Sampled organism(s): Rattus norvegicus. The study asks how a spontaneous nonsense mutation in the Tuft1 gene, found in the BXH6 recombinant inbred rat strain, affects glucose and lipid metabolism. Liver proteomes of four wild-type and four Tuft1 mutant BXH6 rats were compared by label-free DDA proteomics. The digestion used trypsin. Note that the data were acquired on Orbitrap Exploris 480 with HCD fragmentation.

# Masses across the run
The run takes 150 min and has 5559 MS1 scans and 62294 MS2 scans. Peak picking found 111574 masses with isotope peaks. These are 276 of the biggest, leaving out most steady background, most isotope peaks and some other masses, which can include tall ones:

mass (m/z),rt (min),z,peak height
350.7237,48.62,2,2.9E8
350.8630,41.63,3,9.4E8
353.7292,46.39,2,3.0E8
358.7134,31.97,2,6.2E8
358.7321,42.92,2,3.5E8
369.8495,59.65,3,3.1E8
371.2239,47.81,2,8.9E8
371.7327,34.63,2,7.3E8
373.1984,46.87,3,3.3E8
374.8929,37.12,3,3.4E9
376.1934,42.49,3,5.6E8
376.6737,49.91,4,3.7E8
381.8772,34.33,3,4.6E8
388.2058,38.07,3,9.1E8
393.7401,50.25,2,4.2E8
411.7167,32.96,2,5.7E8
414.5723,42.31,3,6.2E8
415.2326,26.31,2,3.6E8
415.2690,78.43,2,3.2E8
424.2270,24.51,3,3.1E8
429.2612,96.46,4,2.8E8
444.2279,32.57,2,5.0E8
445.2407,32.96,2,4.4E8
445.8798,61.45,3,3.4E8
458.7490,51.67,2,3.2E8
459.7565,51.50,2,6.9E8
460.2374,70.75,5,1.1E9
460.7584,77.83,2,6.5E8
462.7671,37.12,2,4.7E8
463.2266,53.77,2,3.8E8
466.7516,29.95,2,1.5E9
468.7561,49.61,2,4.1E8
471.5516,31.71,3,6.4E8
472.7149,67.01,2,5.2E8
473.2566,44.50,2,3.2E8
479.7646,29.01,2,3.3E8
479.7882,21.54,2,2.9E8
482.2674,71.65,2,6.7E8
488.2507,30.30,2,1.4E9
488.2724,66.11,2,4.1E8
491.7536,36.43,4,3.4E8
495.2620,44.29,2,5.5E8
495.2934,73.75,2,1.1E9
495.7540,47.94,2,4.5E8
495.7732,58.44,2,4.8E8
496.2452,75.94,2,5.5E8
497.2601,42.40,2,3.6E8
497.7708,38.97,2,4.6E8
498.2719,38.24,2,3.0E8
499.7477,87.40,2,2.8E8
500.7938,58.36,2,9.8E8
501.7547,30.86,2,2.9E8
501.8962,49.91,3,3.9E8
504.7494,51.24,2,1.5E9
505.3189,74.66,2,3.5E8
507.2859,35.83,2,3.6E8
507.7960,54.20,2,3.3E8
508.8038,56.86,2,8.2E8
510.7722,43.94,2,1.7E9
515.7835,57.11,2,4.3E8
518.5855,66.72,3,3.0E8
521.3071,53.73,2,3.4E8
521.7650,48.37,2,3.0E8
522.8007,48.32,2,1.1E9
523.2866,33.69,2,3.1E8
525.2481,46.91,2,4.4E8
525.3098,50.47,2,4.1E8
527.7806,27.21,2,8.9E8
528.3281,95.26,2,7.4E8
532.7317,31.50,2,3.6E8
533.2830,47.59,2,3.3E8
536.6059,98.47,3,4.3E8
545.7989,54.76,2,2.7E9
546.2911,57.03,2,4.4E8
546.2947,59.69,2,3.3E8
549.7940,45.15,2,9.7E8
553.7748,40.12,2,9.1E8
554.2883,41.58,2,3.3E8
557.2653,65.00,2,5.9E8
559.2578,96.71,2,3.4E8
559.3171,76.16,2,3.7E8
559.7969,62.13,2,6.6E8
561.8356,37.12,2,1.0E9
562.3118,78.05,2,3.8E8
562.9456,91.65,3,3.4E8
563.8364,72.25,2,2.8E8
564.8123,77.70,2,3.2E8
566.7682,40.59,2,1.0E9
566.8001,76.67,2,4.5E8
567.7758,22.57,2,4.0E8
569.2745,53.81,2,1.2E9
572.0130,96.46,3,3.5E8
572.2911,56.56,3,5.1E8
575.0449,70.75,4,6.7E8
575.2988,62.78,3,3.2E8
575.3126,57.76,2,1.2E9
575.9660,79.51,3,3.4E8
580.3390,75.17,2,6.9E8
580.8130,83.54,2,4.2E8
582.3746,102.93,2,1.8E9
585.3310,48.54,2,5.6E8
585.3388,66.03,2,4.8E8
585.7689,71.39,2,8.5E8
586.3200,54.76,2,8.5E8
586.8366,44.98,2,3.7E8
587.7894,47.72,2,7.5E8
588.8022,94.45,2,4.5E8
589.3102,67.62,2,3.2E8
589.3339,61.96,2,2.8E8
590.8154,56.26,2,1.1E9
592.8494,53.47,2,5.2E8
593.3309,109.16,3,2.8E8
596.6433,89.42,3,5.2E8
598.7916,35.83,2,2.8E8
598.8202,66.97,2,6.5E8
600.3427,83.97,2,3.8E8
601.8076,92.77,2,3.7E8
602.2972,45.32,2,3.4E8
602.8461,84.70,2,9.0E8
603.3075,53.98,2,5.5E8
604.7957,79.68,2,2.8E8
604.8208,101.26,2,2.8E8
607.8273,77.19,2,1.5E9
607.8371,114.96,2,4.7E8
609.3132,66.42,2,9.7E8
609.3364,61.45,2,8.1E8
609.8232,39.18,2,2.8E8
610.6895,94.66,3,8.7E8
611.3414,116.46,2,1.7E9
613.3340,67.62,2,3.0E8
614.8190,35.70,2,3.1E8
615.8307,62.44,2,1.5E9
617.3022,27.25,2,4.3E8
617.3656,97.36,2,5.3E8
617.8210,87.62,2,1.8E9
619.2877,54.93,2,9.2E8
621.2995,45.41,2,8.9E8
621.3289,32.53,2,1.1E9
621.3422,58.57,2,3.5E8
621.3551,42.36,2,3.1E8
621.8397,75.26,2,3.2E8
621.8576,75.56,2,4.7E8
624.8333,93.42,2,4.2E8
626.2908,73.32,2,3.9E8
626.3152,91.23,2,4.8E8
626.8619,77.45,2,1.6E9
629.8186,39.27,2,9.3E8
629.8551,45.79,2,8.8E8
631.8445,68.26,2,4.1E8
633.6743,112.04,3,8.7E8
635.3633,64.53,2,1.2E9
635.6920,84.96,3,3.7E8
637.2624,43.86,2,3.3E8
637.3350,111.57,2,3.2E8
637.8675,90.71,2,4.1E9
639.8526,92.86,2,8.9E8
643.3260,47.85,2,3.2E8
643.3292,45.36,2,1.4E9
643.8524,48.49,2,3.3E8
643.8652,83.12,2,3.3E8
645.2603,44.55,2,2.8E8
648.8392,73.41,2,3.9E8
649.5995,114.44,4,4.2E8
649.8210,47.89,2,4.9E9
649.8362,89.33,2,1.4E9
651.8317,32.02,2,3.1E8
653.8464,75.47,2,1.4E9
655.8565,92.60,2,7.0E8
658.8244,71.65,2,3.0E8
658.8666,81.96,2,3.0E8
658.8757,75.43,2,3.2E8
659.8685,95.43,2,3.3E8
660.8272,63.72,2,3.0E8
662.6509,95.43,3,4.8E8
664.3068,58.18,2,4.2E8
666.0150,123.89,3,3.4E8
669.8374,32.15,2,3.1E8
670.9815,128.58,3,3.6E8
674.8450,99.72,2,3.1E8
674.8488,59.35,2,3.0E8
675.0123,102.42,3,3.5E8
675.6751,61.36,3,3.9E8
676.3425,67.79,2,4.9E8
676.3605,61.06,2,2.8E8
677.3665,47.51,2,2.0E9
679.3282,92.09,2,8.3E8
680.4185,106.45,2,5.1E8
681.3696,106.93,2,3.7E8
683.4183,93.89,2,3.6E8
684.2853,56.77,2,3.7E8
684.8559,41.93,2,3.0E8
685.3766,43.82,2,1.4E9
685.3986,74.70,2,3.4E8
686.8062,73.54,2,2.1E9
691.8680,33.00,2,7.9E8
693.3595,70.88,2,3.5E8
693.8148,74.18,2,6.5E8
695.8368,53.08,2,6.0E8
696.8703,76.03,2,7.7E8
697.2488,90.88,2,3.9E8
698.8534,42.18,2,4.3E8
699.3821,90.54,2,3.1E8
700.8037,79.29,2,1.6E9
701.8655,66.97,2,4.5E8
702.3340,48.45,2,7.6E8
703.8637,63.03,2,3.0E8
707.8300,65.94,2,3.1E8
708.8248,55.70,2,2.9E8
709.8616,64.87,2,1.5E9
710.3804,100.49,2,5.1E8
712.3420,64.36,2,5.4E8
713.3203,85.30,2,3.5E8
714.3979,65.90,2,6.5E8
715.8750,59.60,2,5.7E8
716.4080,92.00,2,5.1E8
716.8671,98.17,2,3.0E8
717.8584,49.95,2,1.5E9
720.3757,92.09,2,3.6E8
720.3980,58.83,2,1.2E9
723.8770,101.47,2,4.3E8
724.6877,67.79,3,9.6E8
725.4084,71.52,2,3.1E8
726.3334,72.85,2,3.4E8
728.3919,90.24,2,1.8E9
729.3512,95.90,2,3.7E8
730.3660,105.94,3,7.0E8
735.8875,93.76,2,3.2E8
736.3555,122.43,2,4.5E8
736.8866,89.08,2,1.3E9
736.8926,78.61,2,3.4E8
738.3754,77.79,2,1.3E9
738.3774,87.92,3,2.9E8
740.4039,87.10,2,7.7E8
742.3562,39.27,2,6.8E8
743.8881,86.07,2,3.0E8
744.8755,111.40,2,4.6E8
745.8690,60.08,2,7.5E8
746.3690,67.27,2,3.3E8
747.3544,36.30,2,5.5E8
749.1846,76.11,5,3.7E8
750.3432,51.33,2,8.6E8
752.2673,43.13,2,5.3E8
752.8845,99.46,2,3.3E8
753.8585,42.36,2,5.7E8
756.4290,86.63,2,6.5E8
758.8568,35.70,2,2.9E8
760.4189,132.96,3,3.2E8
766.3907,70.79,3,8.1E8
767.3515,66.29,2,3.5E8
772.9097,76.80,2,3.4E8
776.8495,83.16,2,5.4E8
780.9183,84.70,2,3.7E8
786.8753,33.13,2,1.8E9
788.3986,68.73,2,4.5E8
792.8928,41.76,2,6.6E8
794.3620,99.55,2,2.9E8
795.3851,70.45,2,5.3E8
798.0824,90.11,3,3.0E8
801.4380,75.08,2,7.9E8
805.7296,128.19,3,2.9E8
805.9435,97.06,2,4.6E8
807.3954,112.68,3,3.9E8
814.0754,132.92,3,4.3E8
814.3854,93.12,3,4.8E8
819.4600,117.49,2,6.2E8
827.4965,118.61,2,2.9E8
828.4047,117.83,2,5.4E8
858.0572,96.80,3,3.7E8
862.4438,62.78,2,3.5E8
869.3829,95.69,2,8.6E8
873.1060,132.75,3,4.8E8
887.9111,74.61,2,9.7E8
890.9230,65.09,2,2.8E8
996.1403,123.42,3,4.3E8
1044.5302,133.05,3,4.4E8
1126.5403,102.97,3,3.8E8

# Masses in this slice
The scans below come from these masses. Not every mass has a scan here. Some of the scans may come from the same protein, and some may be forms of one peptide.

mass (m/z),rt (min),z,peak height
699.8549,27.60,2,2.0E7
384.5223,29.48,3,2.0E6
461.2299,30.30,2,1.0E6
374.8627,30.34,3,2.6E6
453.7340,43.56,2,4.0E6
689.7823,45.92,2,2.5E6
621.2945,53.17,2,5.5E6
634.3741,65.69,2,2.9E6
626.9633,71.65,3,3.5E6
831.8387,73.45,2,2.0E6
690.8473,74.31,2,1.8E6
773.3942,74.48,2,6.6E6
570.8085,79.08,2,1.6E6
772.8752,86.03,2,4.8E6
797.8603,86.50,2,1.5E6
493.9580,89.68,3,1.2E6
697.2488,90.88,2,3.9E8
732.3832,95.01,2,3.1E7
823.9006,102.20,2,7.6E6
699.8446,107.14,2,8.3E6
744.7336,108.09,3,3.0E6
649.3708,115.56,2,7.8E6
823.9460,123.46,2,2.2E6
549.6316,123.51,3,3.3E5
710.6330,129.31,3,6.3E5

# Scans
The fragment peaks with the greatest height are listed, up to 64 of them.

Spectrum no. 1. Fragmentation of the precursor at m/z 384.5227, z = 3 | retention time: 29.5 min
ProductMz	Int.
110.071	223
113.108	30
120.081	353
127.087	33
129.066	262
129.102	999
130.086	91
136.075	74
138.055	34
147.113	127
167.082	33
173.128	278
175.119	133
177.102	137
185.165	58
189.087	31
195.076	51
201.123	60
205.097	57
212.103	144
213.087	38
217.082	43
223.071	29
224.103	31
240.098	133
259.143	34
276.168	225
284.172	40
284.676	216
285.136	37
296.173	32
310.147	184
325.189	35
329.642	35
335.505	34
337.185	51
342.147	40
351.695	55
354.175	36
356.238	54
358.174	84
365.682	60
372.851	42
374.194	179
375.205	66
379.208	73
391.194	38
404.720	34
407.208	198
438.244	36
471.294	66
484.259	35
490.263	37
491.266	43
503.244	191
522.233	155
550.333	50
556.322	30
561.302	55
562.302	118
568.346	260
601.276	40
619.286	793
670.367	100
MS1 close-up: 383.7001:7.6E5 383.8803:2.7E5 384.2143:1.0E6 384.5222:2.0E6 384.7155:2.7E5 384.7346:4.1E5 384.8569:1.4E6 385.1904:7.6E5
Fragment annotation: y1 +R 175.119; y2 +T 276.168; y3 +M 407.208; y4 +D 522.233; y5 +P 619.286; y5^2 310.147; y6^2 +K 374.194; y2-17 259.143; y5-18 601.276; y6-17^2 365.682; y8-17^2 503.244; b2-18 240.098; F immonium 120.081
Peptide candidates:
  EQFKPDMTR (almost certain)
From: acetyl-CoA carboxylase (Acacb, A0A0G2K1F2)

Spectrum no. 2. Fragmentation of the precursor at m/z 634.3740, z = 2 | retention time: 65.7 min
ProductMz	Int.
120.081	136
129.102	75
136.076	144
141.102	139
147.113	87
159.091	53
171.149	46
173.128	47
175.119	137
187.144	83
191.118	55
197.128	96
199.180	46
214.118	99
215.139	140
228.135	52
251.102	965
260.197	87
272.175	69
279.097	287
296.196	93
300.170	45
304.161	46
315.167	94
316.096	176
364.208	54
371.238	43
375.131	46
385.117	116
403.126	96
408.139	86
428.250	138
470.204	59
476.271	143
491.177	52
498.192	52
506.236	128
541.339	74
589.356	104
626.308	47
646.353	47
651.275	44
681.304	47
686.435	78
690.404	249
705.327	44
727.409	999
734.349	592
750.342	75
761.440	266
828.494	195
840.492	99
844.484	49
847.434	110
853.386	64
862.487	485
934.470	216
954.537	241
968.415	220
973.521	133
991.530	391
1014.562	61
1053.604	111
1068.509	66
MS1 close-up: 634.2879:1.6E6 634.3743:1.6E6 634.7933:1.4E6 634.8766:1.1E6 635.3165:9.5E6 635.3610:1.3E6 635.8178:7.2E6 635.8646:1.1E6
Fragment annotation: y1 +R 175.119; y3 +PV 371.238; y7 727.409; y7^2 364.208; y8 +L 840.492; y9 +N 954.537; y10 +V 1053.604; b2 +IT 215.139; b4 +VN 428.250; b5 +L 541.339; b2-18 197.128; b3-18 296.196; a2 187.144; int. TVN 315.167
Peptide candidates:
  ITVNLPASTPVR (almost certain)
From: Ubiquitin carboxyl-terminal hydrolase 47 (Usp47, A0A8I6A571)
Another precursor seems to contribute: DYETATLSEIK (2+, m/z 635.32): y1 147.113; y2 260.197; b2 279.097; b3 408.139; y4 476.271; y5 589.356; y6 690.404; y7 761.440; y8 862.487; y9 991.530

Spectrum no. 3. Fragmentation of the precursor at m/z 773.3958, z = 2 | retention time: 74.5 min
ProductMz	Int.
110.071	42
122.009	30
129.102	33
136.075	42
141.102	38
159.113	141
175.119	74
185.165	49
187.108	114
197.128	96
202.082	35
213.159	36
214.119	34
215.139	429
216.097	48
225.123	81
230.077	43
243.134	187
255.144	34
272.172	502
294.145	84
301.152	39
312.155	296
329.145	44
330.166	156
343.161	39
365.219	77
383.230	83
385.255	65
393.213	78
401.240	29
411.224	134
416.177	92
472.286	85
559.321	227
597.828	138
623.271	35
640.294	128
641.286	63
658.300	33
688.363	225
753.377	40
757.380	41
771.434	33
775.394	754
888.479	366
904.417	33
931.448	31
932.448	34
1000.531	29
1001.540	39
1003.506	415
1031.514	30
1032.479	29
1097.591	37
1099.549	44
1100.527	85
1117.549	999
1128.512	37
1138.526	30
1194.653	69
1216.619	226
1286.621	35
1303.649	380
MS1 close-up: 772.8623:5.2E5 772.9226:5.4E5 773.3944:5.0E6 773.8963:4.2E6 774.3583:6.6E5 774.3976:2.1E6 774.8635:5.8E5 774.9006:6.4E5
Fragment annotation: y1 +R 175.119; y2 +P 272.172; y3 +I 385.255; y4 +S 472.286; y5 +S 559.321; y6 +E 688.363; y7 +S 775.394; y8 +L 888.479; y9 +D 1003.506; y10 +N 1117.549; y11 +V 1216.619; y12 +S 1303.649; b2 +EL 243.134; b3 +S 330.166; b6 +VND 658.300; y2-17 255.144; y7-18 757.380; y10-17 1100.527; y12-17 1286.621; b2-18 225.123; b3-18 312.155; b4-18 411.224; b6-18 640.294; b7-18 753.377; a2 215.139; int. SV-28 159.113; int. SV 187.108; int. ND-28 202.082; int. VN 214.119; int. ND 230.077; int. SVN 301.152; int. VND 329.145; int. NDL 343.161; int. SVND 416.177
Peptide candidates:
  ELSVNDLSESSIPR (almost certain)
From: Motile sperm domain-containing protein 2 (Mospd2, A0A0G2K8D1)

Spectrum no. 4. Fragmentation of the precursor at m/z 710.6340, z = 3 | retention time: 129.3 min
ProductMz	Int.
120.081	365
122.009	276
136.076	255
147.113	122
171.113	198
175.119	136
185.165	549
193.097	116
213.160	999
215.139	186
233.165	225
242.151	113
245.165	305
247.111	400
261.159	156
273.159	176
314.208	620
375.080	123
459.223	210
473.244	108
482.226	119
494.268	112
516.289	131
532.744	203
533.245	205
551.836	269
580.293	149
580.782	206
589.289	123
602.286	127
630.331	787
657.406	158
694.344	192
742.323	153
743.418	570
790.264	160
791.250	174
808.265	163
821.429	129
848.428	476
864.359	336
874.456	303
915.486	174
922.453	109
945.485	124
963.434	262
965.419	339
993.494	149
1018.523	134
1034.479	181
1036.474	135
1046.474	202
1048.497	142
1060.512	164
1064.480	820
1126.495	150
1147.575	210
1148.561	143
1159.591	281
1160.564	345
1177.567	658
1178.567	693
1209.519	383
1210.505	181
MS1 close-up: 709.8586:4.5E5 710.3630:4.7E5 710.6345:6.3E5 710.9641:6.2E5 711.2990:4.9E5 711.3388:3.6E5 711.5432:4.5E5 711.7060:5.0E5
Fragment annotation: y1 +R 175.119; y4 +NNL 516.289; y5 +N 630.331; y6 +I 743.418; y7 +M 874.456; y8 +A 945.485; y8^2 473.244; y9 +D 1060.512; y10 +C(mmts) 1209.519; b7 808.265; b3-18 375.080; b7-18 790.264; b7-17 791.250
Peptide candidates:
  EC(mmts)NMGNLIC(mmts)DAMINNNLR (almost certain)
From: 5'-nucleotidase (Nt5e, P21588)
Another precursor seems to contribute: GYTSWAIGLSVADLAESIM(ox)K (3+, m/z 710.03): y1 147.113; y4 494.268; y6 694.344; y8 922.453; y9 993.494

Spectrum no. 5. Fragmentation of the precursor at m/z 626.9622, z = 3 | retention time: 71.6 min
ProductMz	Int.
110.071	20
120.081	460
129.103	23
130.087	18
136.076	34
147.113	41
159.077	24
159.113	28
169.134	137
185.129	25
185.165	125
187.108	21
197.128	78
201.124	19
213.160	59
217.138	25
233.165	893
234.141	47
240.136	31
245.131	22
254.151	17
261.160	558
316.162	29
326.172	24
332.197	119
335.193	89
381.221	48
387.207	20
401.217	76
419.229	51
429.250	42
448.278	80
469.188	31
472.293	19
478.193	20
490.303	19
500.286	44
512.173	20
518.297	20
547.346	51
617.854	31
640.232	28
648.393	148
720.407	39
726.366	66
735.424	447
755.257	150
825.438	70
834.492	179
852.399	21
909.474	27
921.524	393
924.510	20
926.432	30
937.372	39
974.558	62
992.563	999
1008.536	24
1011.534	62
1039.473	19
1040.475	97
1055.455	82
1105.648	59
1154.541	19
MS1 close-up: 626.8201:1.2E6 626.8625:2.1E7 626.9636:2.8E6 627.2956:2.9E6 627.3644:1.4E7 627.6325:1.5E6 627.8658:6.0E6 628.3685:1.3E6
Fragment annotation: y1 +K 147.113; y2 +S 234.141; y6 726.366; y7 +V 825.438; y8 +V 924.510; y9 +S 1011.534; b5 512.173; b6 +Q 640.232; b7 +D 755.257; b9^2 +IS 478.193; y1-18 129.103; y1-17 130.087; b9-18 937.372; b9-18^2 469.188; H immonium 110.071; Y immonium 136.076
Peptide candidates:
  HDSGDQDISVVSEYISK (highly likely)
From: 5'-nucleotidase (Nt5e, P21588)
Another precursor seems to contribute: FLASVSTVLTSK (2+, m/z 626.86): b2 261.160; b3 332.197; y3 335.193; b4 419.229; y4 448.278; b5 518.297; y5 547.346; y6 648.393; y7 735.424; y8 834.492; y9 921.524; y10 992.563; y11 1105.648

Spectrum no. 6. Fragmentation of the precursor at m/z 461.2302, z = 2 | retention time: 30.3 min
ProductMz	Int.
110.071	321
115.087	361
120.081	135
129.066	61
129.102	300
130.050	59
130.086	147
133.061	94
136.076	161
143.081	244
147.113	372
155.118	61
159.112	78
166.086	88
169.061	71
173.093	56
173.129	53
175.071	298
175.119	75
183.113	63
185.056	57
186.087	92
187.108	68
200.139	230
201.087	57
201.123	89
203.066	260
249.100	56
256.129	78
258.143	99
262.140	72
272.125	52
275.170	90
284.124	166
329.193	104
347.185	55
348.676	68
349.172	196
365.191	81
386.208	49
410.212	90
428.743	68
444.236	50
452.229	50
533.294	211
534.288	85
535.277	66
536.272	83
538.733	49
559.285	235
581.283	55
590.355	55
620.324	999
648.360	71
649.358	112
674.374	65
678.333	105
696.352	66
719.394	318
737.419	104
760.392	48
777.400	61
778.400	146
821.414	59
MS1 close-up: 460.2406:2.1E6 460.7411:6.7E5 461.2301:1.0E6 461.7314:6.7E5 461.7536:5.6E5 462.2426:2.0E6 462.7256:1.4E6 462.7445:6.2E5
Fragment annotation: y1 +K 147.113; y2 +D 262.140; y3 +S 349.172; y5 +AL 533.294; y6 +S 620.324; y7 +V 719.394; b2 +DS 203.066; y1-18 129.102; y1-17 130.086; y5-18^2 258.143; b2-18 185.056; b3-18 284.124; a2 175.071; p-18^2 452.229
Peptide candidates:
  DSVSALSDK (almost certain)
From: Motile sperm domain-containing protein 2 (Mospd2, A0A0G2K8D1)

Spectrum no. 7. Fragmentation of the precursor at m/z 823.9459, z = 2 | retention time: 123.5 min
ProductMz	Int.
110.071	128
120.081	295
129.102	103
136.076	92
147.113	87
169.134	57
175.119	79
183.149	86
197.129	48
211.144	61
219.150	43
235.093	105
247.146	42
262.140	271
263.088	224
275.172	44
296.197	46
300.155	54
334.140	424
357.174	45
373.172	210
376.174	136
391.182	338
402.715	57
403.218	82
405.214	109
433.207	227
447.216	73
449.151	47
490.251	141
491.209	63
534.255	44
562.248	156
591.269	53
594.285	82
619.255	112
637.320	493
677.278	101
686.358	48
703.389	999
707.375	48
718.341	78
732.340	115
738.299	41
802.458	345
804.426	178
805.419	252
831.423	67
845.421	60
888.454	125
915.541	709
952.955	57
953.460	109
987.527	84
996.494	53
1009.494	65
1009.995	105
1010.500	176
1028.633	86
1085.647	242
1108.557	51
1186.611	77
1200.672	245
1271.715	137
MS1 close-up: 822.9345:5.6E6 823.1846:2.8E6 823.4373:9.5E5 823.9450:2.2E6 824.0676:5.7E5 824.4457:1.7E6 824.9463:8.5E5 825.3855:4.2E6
Fragment annotation: y1 +R 175.119; y7 703.389; y8 +V 802.458; y9 +L 915.541; y10 +I 1028.633; y11 +G 1085.647; y12 +D 1200.672; y13 +A 1271.715; b2 +LC(mmts) 263.088; b3 +L 376.174; b4 +A 447.216; b6 +DG 619.255; b7 +I 732.340; b8 +L 845.421; y7-17 686.358; a2 235.093; int. VP-28 169.134; int. VP 197.129; int. LAD 300.155; int. LADG 357.174; int. C(mmts)LAD 449.151; F immonium 120.081
Peptide candidates:
  LC(mmts)LADGILVPGGFGIR (almost certain)
From: CTP synthase 2 (Ctps2, Q5U2N0)

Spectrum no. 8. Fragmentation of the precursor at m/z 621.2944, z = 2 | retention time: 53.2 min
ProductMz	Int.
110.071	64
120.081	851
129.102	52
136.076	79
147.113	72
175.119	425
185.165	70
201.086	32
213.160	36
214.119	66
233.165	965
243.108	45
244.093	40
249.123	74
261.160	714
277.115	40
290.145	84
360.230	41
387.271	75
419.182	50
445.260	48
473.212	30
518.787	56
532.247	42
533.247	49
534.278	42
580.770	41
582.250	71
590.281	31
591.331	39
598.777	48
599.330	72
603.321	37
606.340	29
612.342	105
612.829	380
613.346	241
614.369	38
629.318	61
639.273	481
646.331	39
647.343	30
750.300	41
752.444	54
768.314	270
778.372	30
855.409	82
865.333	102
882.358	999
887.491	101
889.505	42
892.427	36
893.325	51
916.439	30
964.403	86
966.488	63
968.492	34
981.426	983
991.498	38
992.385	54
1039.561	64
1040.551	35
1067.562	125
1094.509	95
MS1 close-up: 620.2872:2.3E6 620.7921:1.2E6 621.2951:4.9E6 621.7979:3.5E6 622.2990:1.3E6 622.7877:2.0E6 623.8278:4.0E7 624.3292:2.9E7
Fragment annotation: y1 +R 175.119; y2 +D 290.145; y4 +YE 582.250; y5 +G 639.273; y6 +E 768.314; y7 +N 882.358; y8 +V 981.426; y9 +L 1094.509; b2 +FL 261.160; b3 +V 360.230; y6-18 750.300; y7-17 865.333; y8-17 964.403; a2 233.165; int. LV-28 185.165; int. LV 213.160; int. VN 214.119; int. NE 244.093; F immonium 120.081; Y immonium 136.076
Peptide candidates:
  FLVNEGYEDR (almost certain)
From: N-acetyltaurine hydrolase (Pter, Q63530)

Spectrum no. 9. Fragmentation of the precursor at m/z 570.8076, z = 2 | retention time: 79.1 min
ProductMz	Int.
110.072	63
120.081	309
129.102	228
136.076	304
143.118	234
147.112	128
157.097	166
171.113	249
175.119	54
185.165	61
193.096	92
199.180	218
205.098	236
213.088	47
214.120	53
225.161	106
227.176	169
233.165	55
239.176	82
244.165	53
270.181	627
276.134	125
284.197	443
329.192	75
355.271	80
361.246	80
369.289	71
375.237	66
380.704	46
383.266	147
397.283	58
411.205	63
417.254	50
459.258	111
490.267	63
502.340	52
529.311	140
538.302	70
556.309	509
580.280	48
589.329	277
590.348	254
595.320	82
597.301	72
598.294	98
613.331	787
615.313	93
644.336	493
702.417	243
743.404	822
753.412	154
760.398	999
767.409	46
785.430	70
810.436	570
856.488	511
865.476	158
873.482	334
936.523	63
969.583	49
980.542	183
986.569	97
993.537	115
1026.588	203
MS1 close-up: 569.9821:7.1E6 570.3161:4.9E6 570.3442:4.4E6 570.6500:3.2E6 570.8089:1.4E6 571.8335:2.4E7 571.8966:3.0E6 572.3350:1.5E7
Fragment annotation: y1 +R 175.119; y3 +SL 375.237; y4 +D 490.267; y5 +V 589.329; y6 +I 702.417; y7 +Y 865.476; y8 +A 936.523; y9 +G 993.537; b2 +FG 205.098; b3 +A 276.134; F immonium 120.081; Y immonium 136.076
Peptide candidates:
  FGAYIVDSLR (almost certain)
From: acetyl-CoA carboxylase (Acacb, A0A0G2K1F2)
Another precursor seems to contribute: LGLLVDTVGPR (2+, m/z 570.34): b2 171.113; b3 284.197; y3 329.192; b4 397.283; y5 529.311; y6 644.336; y7 743.404; y8 856.488

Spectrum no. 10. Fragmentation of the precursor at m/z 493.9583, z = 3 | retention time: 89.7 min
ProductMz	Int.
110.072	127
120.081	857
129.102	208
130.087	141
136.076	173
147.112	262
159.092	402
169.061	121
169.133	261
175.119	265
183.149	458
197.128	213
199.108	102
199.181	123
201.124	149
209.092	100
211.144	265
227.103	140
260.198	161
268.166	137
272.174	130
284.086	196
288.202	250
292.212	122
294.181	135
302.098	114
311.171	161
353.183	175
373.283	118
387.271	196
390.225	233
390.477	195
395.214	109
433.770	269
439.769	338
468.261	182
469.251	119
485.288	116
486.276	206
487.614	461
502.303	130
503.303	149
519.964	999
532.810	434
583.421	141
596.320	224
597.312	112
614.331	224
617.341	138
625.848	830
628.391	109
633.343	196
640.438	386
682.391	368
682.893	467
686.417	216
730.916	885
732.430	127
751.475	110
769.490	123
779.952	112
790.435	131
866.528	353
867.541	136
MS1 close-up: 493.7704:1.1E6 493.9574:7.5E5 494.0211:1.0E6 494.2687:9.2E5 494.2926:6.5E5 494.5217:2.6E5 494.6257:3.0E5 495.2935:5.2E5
Fragment annotation: y1 +K 147.112; y2 +L 260.198; y3 +I 373.283; y5 +PI 583.421; y5^2 292.212; y6 +G 640.438; y7 +E 769.490; y8 +P 866.528; y8^2 433.770; b4 486.276; b5 +Q 614.331; y1-18 129.102; y1-17 130.087; y7-18 751.475; b2-17 209.092; b4-18 468.261; b4-17 469.251; b5-18 596.320; b5-17 597.312; int. GPI 268.166; F immonium 120.081
Peptide candidates:
  QPIFQPEGPIILK (almost certain)
From: Cytochrome P450 3A18 (Cyp3a18, Q64581)

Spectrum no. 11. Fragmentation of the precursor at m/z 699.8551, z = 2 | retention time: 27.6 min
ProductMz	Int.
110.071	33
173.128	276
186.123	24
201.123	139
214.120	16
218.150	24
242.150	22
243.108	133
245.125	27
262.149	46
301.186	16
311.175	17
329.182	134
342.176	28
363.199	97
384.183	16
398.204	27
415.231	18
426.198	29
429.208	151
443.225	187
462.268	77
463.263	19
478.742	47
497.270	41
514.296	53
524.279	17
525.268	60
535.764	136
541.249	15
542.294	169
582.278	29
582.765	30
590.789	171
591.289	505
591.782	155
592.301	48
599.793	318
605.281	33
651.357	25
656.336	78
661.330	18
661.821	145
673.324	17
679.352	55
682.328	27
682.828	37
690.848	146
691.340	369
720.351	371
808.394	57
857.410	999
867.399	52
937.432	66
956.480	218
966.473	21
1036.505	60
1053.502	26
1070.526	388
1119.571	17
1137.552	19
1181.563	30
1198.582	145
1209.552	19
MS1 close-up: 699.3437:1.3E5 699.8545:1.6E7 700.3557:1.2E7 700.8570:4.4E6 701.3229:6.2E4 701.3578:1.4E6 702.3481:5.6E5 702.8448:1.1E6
Fragment annotation: y2 +SR 262.149; y3 +T 363.199; y4 +V 462.268; y6 +EE 720.351; y7 +H 857.410; y7^2 429.208; y8 +V 956.480; y8^2 478.742; y9 +N 1070.526; y9^2 535.764; y10 +Q 1198.582; y10^2 599.793; y11^2 +L 656.336; b2 +SL 201.123; b3 +Q 329.182; b4 +N 443.225; b5 +V 542.294; b6 +H 679.352; b7 +E 808.394; b8 +E 937.432; b9 +V 1036.505; b10 +T 1137.552; y2-17 245.125; y9-17 1053.502; y10-17 1181.563; y10-18^2 590.789; b3-18 311.175; b4-17 426.198; b5-18 524.279; b5-17 525.268; a2 173.128; a3 301.186; a4 415.231; a5 514.296; a6 651.357; p-18^2 690.848; p-17^2 691.340; int. NV-28 186.123; int. NV 214.120; int. LQ 242.150; int. QN 243.108; int. QNV 342.176; H immonium 110.071
Peptide candidates:
  SLQNVHEEVTSR (almost certain)
From: a variant or close relative of Arsenite methyltransferase (As3mt, Q8VHT6)

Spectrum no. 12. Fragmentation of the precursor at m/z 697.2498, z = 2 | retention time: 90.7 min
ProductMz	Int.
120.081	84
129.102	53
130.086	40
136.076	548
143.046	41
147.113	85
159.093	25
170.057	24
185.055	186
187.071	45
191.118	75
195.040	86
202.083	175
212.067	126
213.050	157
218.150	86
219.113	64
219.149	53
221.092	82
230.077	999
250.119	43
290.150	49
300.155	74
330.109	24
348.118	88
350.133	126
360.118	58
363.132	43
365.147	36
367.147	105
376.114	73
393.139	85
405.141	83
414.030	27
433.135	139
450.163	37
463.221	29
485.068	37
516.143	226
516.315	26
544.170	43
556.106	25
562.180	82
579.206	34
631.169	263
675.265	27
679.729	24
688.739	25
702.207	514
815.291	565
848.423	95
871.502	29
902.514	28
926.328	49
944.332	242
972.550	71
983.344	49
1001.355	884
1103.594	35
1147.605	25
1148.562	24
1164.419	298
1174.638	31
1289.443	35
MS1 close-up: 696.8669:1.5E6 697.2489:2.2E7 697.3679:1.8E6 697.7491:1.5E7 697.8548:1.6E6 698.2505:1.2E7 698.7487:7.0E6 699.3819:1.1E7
Fragment annotation: y1 +K 147.113; y2 +A 218.150; y3 +C(mmts) 367.147; y4 +C(mmts) 516.143; y5 +D 631.169; y6 +A 702.207; y7 +L 815.291; y8 +E 944.332; y9 +G 1001.355; y10 +Y 1164.419; b2 +DN 230.077; b3 +Y 393.139; b4 +G 450.163; b5 +E 579.206; y1-18 129.102; y1-17 130.086; y8-18 926.328; y9-18 983.344; b2-18 212.067; b2-17 213.050; b3-17 376.114; b4-17 433.135; b5-17 562.180; b6-17 675.265; a2 202.083; a3 365.147; p-17^2 688.739; int. GE 187.071; int. YG 221.092; int. GEL 300.155; int. YGE 350.133; int. DC(mmts)C(mmts) 414.030; int. YGEL 463.221; int. ADC(mmts)C(mmts) 485.068; Y immonium 136.076
Peptide candidates:
  DNYGELADC(mmts)C(mmts)AK (almost certain)
From: Albumin (Alb, P02770)

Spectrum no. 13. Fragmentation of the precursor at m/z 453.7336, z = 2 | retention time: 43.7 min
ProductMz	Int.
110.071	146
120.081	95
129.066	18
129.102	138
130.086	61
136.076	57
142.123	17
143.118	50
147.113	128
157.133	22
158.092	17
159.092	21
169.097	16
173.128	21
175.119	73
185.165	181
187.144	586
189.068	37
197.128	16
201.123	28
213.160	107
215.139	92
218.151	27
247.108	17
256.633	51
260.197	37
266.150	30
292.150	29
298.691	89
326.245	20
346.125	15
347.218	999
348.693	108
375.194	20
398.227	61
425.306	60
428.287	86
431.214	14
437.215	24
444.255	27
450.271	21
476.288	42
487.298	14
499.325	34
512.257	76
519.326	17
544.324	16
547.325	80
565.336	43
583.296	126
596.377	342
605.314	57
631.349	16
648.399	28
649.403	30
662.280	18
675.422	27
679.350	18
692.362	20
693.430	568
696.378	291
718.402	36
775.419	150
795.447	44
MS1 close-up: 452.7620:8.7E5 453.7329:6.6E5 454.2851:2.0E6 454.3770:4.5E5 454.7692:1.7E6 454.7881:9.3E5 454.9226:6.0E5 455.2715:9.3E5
Fragment annotation: y1 +K 147.113; y2 +I 260.197; y5 +SEE 605.314; y6 +L 718.402; y7 +G 775.419; b2 +MG 189.068; y1-18 129.102; y1-17 130.086
Peptide candidates:
  MGLSEEIK (highly likely)
From: acetyl-CoA carboxylase (Acacb, A0A0G2K1F2)

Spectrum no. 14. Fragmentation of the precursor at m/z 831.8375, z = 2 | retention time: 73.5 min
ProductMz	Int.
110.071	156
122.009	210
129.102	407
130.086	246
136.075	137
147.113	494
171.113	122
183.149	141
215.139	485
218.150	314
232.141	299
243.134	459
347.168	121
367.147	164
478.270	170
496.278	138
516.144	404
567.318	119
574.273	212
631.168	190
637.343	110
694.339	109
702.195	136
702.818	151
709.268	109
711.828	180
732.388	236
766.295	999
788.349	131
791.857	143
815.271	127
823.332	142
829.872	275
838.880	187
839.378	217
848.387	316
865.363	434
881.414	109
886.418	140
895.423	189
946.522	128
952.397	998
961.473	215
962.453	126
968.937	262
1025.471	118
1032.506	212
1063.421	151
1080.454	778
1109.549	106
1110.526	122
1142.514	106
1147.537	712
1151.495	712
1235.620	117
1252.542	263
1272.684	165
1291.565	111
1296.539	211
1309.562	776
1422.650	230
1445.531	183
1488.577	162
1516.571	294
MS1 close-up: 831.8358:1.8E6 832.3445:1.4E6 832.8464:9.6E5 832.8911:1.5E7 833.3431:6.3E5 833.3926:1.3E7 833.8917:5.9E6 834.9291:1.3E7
Against scan 12, this peptide measures about 269.18 Da heavier. Shared peaks include scan 12's y1, y2, y3, y4 and y5. Shifted by that mass: scan 12's b5 to 848.387 (b7 here).
Fragment annotation: y1 +K 147.113; y2 +A 218.150; y3 +C(mmts) 367.147; y4 +C(mmts) 516.144; y5 +D 631.168; b7 848.387; b8 +L 961.473; b9 +A 1032.506; b10 +D 1147.537; b10^2 574.273; b11 +C(mmts) 1296.539; b12 +C(mmts) 1445.531; b13 +A 1516.571; y1-18 129.102; y1-17 130.086; y13-18^2 766.295; a13 1488.577; p-17^2 823.332; Y immonium 136.075
Peptide candidates:
  LRDNYGELADC(mmts)C(mmts)AK (highly likely)
From: Albumin (Alb, P02770)

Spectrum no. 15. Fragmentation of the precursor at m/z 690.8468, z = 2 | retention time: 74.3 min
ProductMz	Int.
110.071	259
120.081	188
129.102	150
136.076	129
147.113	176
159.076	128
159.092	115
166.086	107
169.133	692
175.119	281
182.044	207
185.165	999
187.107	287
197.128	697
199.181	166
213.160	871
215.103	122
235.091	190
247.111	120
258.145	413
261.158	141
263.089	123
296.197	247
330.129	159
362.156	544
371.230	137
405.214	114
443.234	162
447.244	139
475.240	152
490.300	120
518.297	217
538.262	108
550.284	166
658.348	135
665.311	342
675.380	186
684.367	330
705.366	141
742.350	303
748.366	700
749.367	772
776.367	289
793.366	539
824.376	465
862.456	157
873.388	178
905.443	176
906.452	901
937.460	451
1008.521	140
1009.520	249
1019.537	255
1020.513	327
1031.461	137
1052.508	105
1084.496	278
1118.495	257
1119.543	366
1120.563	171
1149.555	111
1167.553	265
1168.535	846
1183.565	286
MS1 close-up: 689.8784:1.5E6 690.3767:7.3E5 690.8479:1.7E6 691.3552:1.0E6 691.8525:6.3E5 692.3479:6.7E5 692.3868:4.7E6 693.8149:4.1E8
Fragment annotation: y1 +K 147.113; y5 550.284; y6 +D 665.311; y7 +Q 793.366; y8 +I 906.452; y9 +I 1019.537; y10 +C(mmts) 1168.535; b2 +VL 213.160; b3 +C(mmts) 362.156; b4 +I 475.240; y1-18 129.102; a2 185.165; a4 447.244
Peptide candidates:
  VLC(mmts)IIQDTTNSK (almost certain)
From: Ubiquitin carboxyl-terminal hydrolase 47 (Usp47, A0A8I6A571)

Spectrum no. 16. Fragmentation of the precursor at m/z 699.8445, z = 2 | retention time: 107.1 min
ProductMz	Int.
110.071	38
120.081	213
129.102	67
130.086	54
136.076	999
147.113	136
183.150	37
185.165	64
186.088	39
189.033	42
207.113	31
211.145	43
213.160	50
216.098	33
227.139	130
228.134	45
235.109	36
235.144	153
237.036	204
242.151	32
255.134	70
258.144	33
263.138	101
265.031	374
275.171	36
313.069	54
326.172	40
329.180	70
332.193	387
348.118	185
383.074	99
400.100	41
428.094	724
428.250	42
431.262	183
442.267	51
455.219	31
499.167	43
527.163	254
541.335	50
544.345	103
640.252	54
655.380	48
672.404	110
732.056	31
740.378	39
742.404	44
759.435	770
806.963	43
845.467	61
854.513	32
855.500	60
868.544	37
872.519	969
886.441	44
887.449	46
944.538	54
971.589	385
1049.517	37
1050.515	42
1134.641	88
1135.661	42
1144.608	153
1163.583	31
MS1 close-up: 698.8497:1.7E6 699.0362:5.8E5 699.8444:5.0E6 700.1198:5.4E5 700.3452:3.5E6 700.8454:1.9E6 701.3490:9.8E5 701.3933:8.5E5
Fragment annotation: y1 +K 147.113; y2 +Q 275.171; y3 +G 332.193; y4 +V 431.262; y5 +L 544.345; y6 +Q 672.404; y7 +S 759.435; y8 +L 872.519; y9 +V 971.589; y10 +Y 1134.641; b2 +DC(mmts) 265.031; b3 +Y 428.094; b4 +V 527.163; b5 +L 640.252; y1-18 129.102; y1-17 130.086; y2-17 258.144; y6-17 655.380; y7-17 742.404; y8-18 854.513; y8-17 855.500; y8-17^2 428.250; a2 237.036; a3 400.100; a4 499.167; int. VL-28 185.165; int. GQ 186.088; int. VL 213.160; int. SQ 216.098; int. YV-28 235.144; int. QL 242.151; int. YV 263.138; int. C(mmts)Y 313.069; int. LSQ 329.180; int. LSQL 442.267; Y immonium 136.076
Peptide candidates:
  DC(mmts)YVLSQLVGQK (almost certain)
From: Arsenite methyltransferase (As3mt, Q8VHT6)

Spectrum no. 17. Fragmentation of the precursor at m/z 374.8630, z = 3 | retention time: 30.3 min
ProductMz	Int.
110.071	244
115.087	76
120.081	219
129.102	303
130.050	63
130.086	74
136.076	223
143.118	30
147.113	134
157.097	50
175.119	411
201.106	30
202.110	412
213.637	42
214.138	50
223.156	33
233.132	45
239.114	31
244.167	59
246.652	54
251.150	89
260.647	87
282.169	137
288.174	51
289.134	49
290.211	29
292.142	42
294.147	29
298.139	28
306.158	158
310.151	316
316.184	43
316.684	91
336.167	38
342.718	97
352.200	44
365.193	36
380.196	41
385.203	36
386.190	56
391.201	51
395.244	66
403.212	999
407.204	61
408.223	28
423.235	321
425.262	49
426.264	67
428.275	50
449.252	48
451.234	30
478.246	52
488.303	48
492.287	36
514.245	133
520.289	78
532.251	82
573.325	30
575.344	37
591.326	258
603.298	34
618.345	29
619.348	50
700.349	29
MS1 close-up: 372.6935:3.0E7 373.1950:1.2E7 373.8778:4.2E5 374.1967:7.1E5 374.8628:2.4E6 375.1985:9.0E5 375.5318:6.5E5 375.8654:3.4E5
Fragment annotation: y1 +R 175.119; y2 +M 306.158; y3 +P 403.212; y3^2 202.110; y4 +E 532.251; y5 +A 603.298; y6 +P 700.349; b3 +ATH 310.151; b4 +L 423.235; b5 +P 520.289; b5^2 260.647; b6 +A 591.326; y2-17 289.134; y3-18 385.203; y3-17 386.190; y4-18 514.245; b3-18 292.142; int. HL-28 223.156; int. TH 239.114; int. HL 251.150; int. PAE 298.139; int. THL 352.200; int. THLP 449.252; H immonium 110.071
Peptide candidates:
  ATHLPAEPMR (almost certain)
From: Ubiquitin carboxyl-terminal hydrolase 47 (Usp47, A0A8I6A571)

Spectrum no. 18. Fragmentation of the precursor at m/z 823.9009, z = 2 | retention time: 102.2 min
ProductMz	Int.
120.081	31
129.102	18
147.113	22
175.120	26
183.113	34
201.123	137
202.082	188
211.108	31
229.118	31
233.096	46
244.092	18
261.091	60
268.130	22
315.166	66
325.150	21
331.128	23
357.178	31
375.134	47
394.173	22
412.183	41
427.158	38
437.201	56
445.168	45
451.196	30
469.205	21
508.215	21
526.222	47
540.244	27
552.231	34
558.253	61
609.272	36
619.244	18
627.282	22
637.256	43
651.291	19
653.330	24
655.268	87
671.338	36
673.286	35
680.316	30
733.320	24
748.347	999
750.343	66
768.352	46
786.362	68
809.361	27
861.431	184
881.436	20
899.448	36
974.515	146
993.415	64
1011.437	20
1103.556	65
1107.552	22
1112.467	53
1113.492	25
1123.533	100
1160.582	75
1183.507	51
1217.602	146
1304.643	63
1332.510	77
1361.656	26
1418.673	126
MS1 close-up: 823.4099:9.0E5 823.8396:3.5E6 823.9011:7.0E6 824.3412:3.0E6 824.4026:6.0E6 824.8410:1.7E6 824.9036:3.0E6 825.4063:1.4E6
Fragment annotation: y1 +R 175.120; y3 +C(mmts)L 437.201; y4 +D 552.231; y5 +V 651.291; y6 +P 748.347; y7 +I 861.431; y8 +L 974.515; y9 +E 1103.556; y10 +G 1160.582; y11 +G 1217.602; y12 +S 1304.643; y13 +G 1361.656; y14 +G 1418.673; b2 +EV 229.118; b8 673.286; b9 +L 786.362; b10 +I 899.448; b2-18 211.108; b3-18 268.130; b4-18 325.150; b5-18 412.183; b6-18 469.205; b7-18 526.222; b8-18 655.268; b9-18 768.352; b10-18 881.436; a2 201.123; int. GGS 202.082; int. GGE 244.092; int. GGEL 357.178
Peptide candidates:
  EVGGSGGELIPVDC(mmts)LR (almost certain)
From: Gasdermin domain containing 1 (Predicted), isoform CRA_a (Gsdmd, A6HS22)

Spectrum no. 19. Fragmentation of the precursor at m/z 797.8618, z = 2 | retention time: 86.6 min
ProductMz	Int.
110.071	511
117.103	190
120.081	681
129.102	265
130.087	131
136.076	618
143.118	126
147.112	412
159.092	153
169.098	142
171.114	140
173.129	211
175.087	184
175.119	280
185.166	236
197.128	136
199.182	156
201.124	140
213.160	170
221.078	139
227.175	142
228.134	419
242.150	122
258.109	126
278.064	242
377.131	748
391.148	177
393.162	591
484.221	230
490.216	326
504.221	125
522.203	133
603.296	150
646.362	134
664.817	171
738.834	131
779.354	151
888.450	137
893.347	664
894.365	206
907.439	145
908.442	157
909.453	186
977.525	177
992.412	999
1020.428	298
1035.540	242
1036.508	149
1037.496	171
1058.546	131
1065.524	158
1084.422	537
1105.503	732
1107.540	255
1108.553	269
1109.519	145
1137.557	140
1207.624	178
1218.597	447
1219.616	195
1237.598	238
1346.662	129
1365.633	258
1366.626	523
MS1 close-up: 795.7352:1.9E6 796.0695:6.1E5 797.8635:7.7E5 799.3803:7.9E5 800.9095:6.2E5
Fragment annotation: y1 +K 147.112; y3 +PC(mmts) 393.162; y4 +E 522.203; y7 +NEQ 893.347; y8 +V 992.412; y9 +L 1105.503; y10 +L 1218.597; y11 +Q 1346.662; b3 +VC(mmts)Q 377.131; b4 +L 490.216; b5 +L 603.296; y1-18 129.102; y1-17 130.087; y11-18^2 664.817; a2 221.078; int. C(mmts)QL 391.148
Peptide candidates:
  VC(mmts)QLLVNEQEPC(mmts)K (almost certain)
From: Ubiquitin carboxyl-terminal hydrolase 47 (Usp47, A0A8I6A571)

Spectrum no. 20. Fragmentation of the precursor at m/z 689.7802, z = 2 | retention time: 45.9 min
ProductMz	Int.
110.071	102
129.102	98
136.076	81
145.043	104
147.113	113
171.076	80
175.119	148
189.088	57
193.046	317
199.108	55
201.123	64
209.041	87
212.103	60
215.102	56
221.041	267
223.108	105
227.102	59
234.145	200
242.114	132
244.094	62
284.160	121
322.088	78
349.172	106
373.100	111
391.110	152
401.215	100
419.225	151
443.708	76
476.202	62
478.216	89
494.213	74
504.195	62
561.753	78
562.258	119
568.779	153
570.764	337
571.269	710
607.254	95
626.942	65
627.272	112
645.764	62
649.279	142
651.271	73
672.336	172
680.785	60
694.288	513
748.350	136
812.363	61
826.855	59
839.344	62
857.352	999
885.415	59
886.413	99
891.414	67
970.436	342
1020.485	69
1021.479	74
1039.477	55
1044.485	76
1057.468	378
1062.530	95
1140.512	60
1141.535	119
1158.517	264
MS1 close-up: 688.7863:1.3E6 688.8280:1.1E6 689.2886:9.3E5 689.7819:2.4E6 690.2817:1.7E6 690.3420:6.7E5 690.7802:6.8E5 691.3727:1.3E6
Fragment annotation: y1 +K 147.113; y2 +S 234.145; y3 +D 349.172; y4 +E 478.216; y5 +E 607.254; y6 +S 694.288; y7 +Y 857.352; y8 +L 970.436; y9 +S 1057.468; y10 +T 1158.517; b2 +AC(mmts) 221.041; b3 +T 322.088; y1-18 129.102; y7-18 839.344; y10-18 1140.512; b4-18 391.110; b5-18 504.195; a2 193.046; int. TS-18 171.076; int. TS 189.088; int. SL 201.123; Y immonium 136.076
Peptide candidates:
  AC(mmts)TSLYSEEDSK (almost certain)
From: acetyl-CoA carboxylase (Acacb, A0A0G2K1F2)

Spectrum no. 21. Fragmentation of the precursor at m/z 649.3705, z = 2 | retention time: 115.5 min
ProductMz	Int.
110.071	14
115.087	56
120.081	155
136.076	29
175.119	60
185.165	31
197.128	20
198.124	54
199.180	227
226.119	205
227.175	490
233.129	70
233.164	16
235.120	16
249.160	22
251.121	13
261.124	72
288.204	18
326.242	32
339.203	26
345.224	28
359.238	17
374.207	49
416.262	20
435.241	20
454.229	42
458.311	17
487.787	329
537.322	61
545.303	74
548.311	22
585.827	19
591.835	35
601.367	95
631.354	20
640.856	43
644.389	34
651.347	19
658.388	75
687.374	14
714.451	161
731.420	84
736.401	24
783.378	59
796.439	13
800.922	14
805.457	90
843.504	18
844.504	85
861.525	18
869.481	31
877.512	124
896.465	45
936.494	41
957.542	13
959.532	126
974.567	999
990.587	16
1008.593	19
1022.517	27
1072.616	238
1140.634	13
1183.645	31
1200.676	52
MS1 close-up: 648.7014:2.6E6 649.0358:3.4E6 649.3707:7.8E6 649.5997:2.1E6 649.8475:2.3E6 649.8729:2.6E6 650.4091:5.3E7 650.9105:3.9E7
Fragment annotation: y1 +R 175.119; y2 +L 288.204; y3 +G 345.224; y4 +L 458.311; y5 +W 644.389; y6 +S 731.420; y7 +L 844.504; y8 +D 959.532; y9 +L 1072.616; y10 +Q 1200.676; b2 +PQ 226.119; b3 +L 339.203; b4 +D 454.229; y10-17 1183.645; y10-18^2 591.835; a2 198.124; p-17^2 640.856
Peptide candidates:
  PQLDLSWLGLR (almost certain)
From: Cytochrome P450 4F4 (Cyp4f4, P51869)

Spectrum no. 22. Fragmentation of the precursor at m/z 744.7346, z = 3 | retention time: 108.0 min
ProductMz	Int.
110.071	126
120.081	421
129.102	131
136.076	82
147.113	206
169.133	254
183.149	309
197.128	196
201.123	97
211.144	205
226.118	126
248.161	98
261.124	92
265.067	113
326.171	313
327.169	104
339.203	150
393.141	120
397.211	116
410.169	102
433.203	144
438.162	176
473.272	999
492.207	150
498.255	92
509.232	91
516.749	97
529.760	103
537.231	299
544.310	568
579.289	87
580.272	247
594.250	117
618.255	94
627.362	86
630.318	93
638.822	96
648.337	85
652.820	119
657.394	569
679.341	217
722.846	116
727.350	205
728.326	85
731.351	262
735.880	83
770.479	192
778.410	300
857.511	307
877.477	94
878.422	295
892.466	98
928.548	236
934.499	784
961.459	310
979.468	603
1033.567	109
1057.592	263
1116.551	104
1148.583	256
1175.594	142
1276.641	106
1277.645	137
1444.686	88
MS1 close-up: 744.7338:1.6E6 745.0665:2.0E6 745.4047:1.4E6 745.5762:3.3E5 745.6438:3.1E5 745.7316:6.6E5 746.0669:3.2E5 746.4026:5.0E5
Fragment annotation: y1 +K 147.113; y2 +T 248.161; y4 +PQ 473.272; y5 +A 544.310; y6 +L 657.394; y7 +L 770.479; y8 +S 857.511; y9 +A 928.548; y10 +E 1057.592; y12^2 +PV 627.362; b6 731.351; b7 +F 878.422; b8 +T 979.468; b10 +PV 1175.594; b11^2 +E 652.820; y1-18 129.102; b8-18 961.459; b9-18^2 529.760; b10-18^2 579.289; b13-18 1444.686; b13-18^2 722.846; int. PV-28 169.133; int. PV 197.128; int. SL 201.123; int. PQ 226.118; int. PVE 326.171; int. PQT 327.169; int. PVEA 397.211; H immonium 110.071; F immonium 120.081
Peptide candidates:
  FAHDFLFTPVEASLLAPQTK (almost certain)
From: Arsenite methyltransferase (As3mt, Q8VHT6)

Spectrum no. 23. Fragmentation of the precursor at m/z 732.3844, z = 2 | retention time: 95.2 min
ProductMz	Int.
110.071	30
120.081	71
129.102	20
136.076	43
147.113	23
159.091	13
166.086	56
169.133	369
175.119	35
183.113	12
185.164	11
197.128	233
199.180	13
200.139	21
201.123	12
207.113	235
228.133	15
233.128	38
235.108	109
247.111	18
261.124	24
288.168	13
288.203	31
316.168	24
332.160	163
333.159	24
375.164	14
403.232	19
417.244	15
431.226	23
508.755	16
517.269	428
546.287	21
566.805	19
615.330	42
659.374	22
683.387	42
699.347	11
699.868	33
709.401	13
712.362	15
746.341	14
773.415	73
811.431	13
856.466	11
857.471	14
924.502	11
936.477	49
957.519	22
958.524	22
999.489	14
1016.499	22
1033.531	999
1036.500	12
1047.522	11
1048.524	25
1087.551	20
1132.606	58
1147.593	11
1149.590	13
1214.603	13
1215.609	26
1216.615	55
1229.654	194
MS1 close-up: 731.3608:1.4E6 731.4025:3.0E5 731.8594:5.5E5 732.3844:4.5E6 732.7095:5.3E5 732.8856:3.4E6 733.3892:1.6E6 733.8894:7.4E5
Fragment annotation: y1 +R 175.119; y2 +L 288.203; y3 +E 417.244; y4 +E 546.287; y5 +L 659.374; y6 +N 773.415; y7 +Y 936.477; y8 +P 1033.531; y8^2 517.269; y9 +V 1132.606; y9^2 566.805; y10 +P 1229.654; y10^2 615.330; b2 +SF 235.108; b3 +P 332.160; b4 +V 431.226; b9 1047.522; y8-17 1016.499; y8-17^2 508.755; a2 207.113; a4 403.232; int. PV-28 169.133; int. PV 197.128; int. NL-28 200.139; int. NL 228.133; int. PY-28 233.128; int. PY 261.124; int. PYN 375.164; int. PYNLEE 746.341; F immonium 120.081; Y immonium 136.076
Peptide candidates:
  SFPVPYNLEELR (almost certain)
From: UDP-glucuronosyltransferase 1A6 (Ugt1a6, P08430)

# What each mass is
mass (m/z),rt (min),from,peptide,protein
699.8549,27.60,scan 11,SLQNVHEEVTSR,a variant or close relative of As3mt
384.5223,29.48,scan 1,EQFKPDMTR,Acacb
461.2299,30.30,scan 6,DSVSALSDK,Mospd2
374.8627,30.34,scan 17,ATHLPAEPMR,Usp47
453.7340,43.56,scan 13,MGLSEEIK,Acacb
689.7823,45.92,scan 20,AC(mmts)TSLYSEEDSK,Acacb
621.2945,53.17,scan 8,FLVNEGYEDR,Pter
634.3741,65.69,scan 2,ITVNLPASTPVR,Usp47
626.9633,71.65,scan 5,HDSGDQDISVVSEYISK,Nt5e
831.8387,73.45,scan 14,LRDNYGELADC(mmts)C(mmts)AK,Alb
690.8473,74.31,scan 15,VLC(mmts)IIQDTTNSK,Usp47
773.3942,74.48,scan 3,ELSVNDLSESSIPR,Mospd2
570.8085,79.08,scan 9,FGAYIVDSLR,Acacb
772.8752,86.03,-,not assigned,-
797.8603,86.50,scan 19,VC(mmts)QLLVNEQEPC(mmts)K,Usp47
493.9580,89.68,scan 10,QPIFQPEGPIILK,Cyp3a18
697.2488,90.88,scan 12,DNYGELADC(mmts)C(mmts)AK,Alb
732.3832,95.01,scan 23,SFPVPYNLEELR,Ugt1a6
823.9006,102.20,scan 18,EVGGSGGELIPVDC(mmts)LR,Gsdmd
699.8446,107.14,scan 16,DC(mmts)YVLSQLVGQK,As3mt
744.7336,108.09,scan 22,FAHDFLFTPVEASLLAPQTK,As3mt
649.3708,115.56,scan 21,PQLDLSWLGLR,Cyp4f4
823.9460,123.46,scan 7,LC(mmts)LADGILVPGGFGIR,Ctps2
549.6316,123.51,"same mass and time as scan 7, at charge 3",LC(mmts)LADGILVPGGFGIR,Ctps2
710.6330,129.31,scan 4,EC(mmts)NMGNLIC(mmts)DAMINNNLR,Nt5e

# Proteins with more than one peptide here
- Scans 1, 9, 13 and 20: 4 peptides of acetyl-CoA carboxylase (Acacb, A0A0G2K1F2). These scans cover residues 1176-1184, 1420-1431, 1860-1867 and 2199-2208 of its 2483 residues.
- Scans 2, 15, 17 and 19: 4 peptides of Ubiquitin carboxyl-terminal hydrolase 47 (Usp47, A0A8I6A571). These scans cover residues 43-54, 60-71, 772-781 and 1147-1159 of its 1395 residues.
- Scans 3 and 6: 2 peptides of Motile sperm domain-containing protein 2 (Mospd2, A0A0G2K8D1). These scans cover residues 74-87 and 457-465 of its 518 residues.
- Scans 4 and 5: 2 peptides of 5'-nucleotidase (Nt5e, P21588). These scans cover residues 359-376 and 520-536 of its 576 residues.
- Scans 11, 16 and 22: 3 peptides of Arsenite methyltransferase (As3mt, Q8VHT6) or of its close relatives.
- Scans 12 and 14: 2 peptides of Albumin (Alb, P02770). These scans cover residues 104-117 of its 608 residues.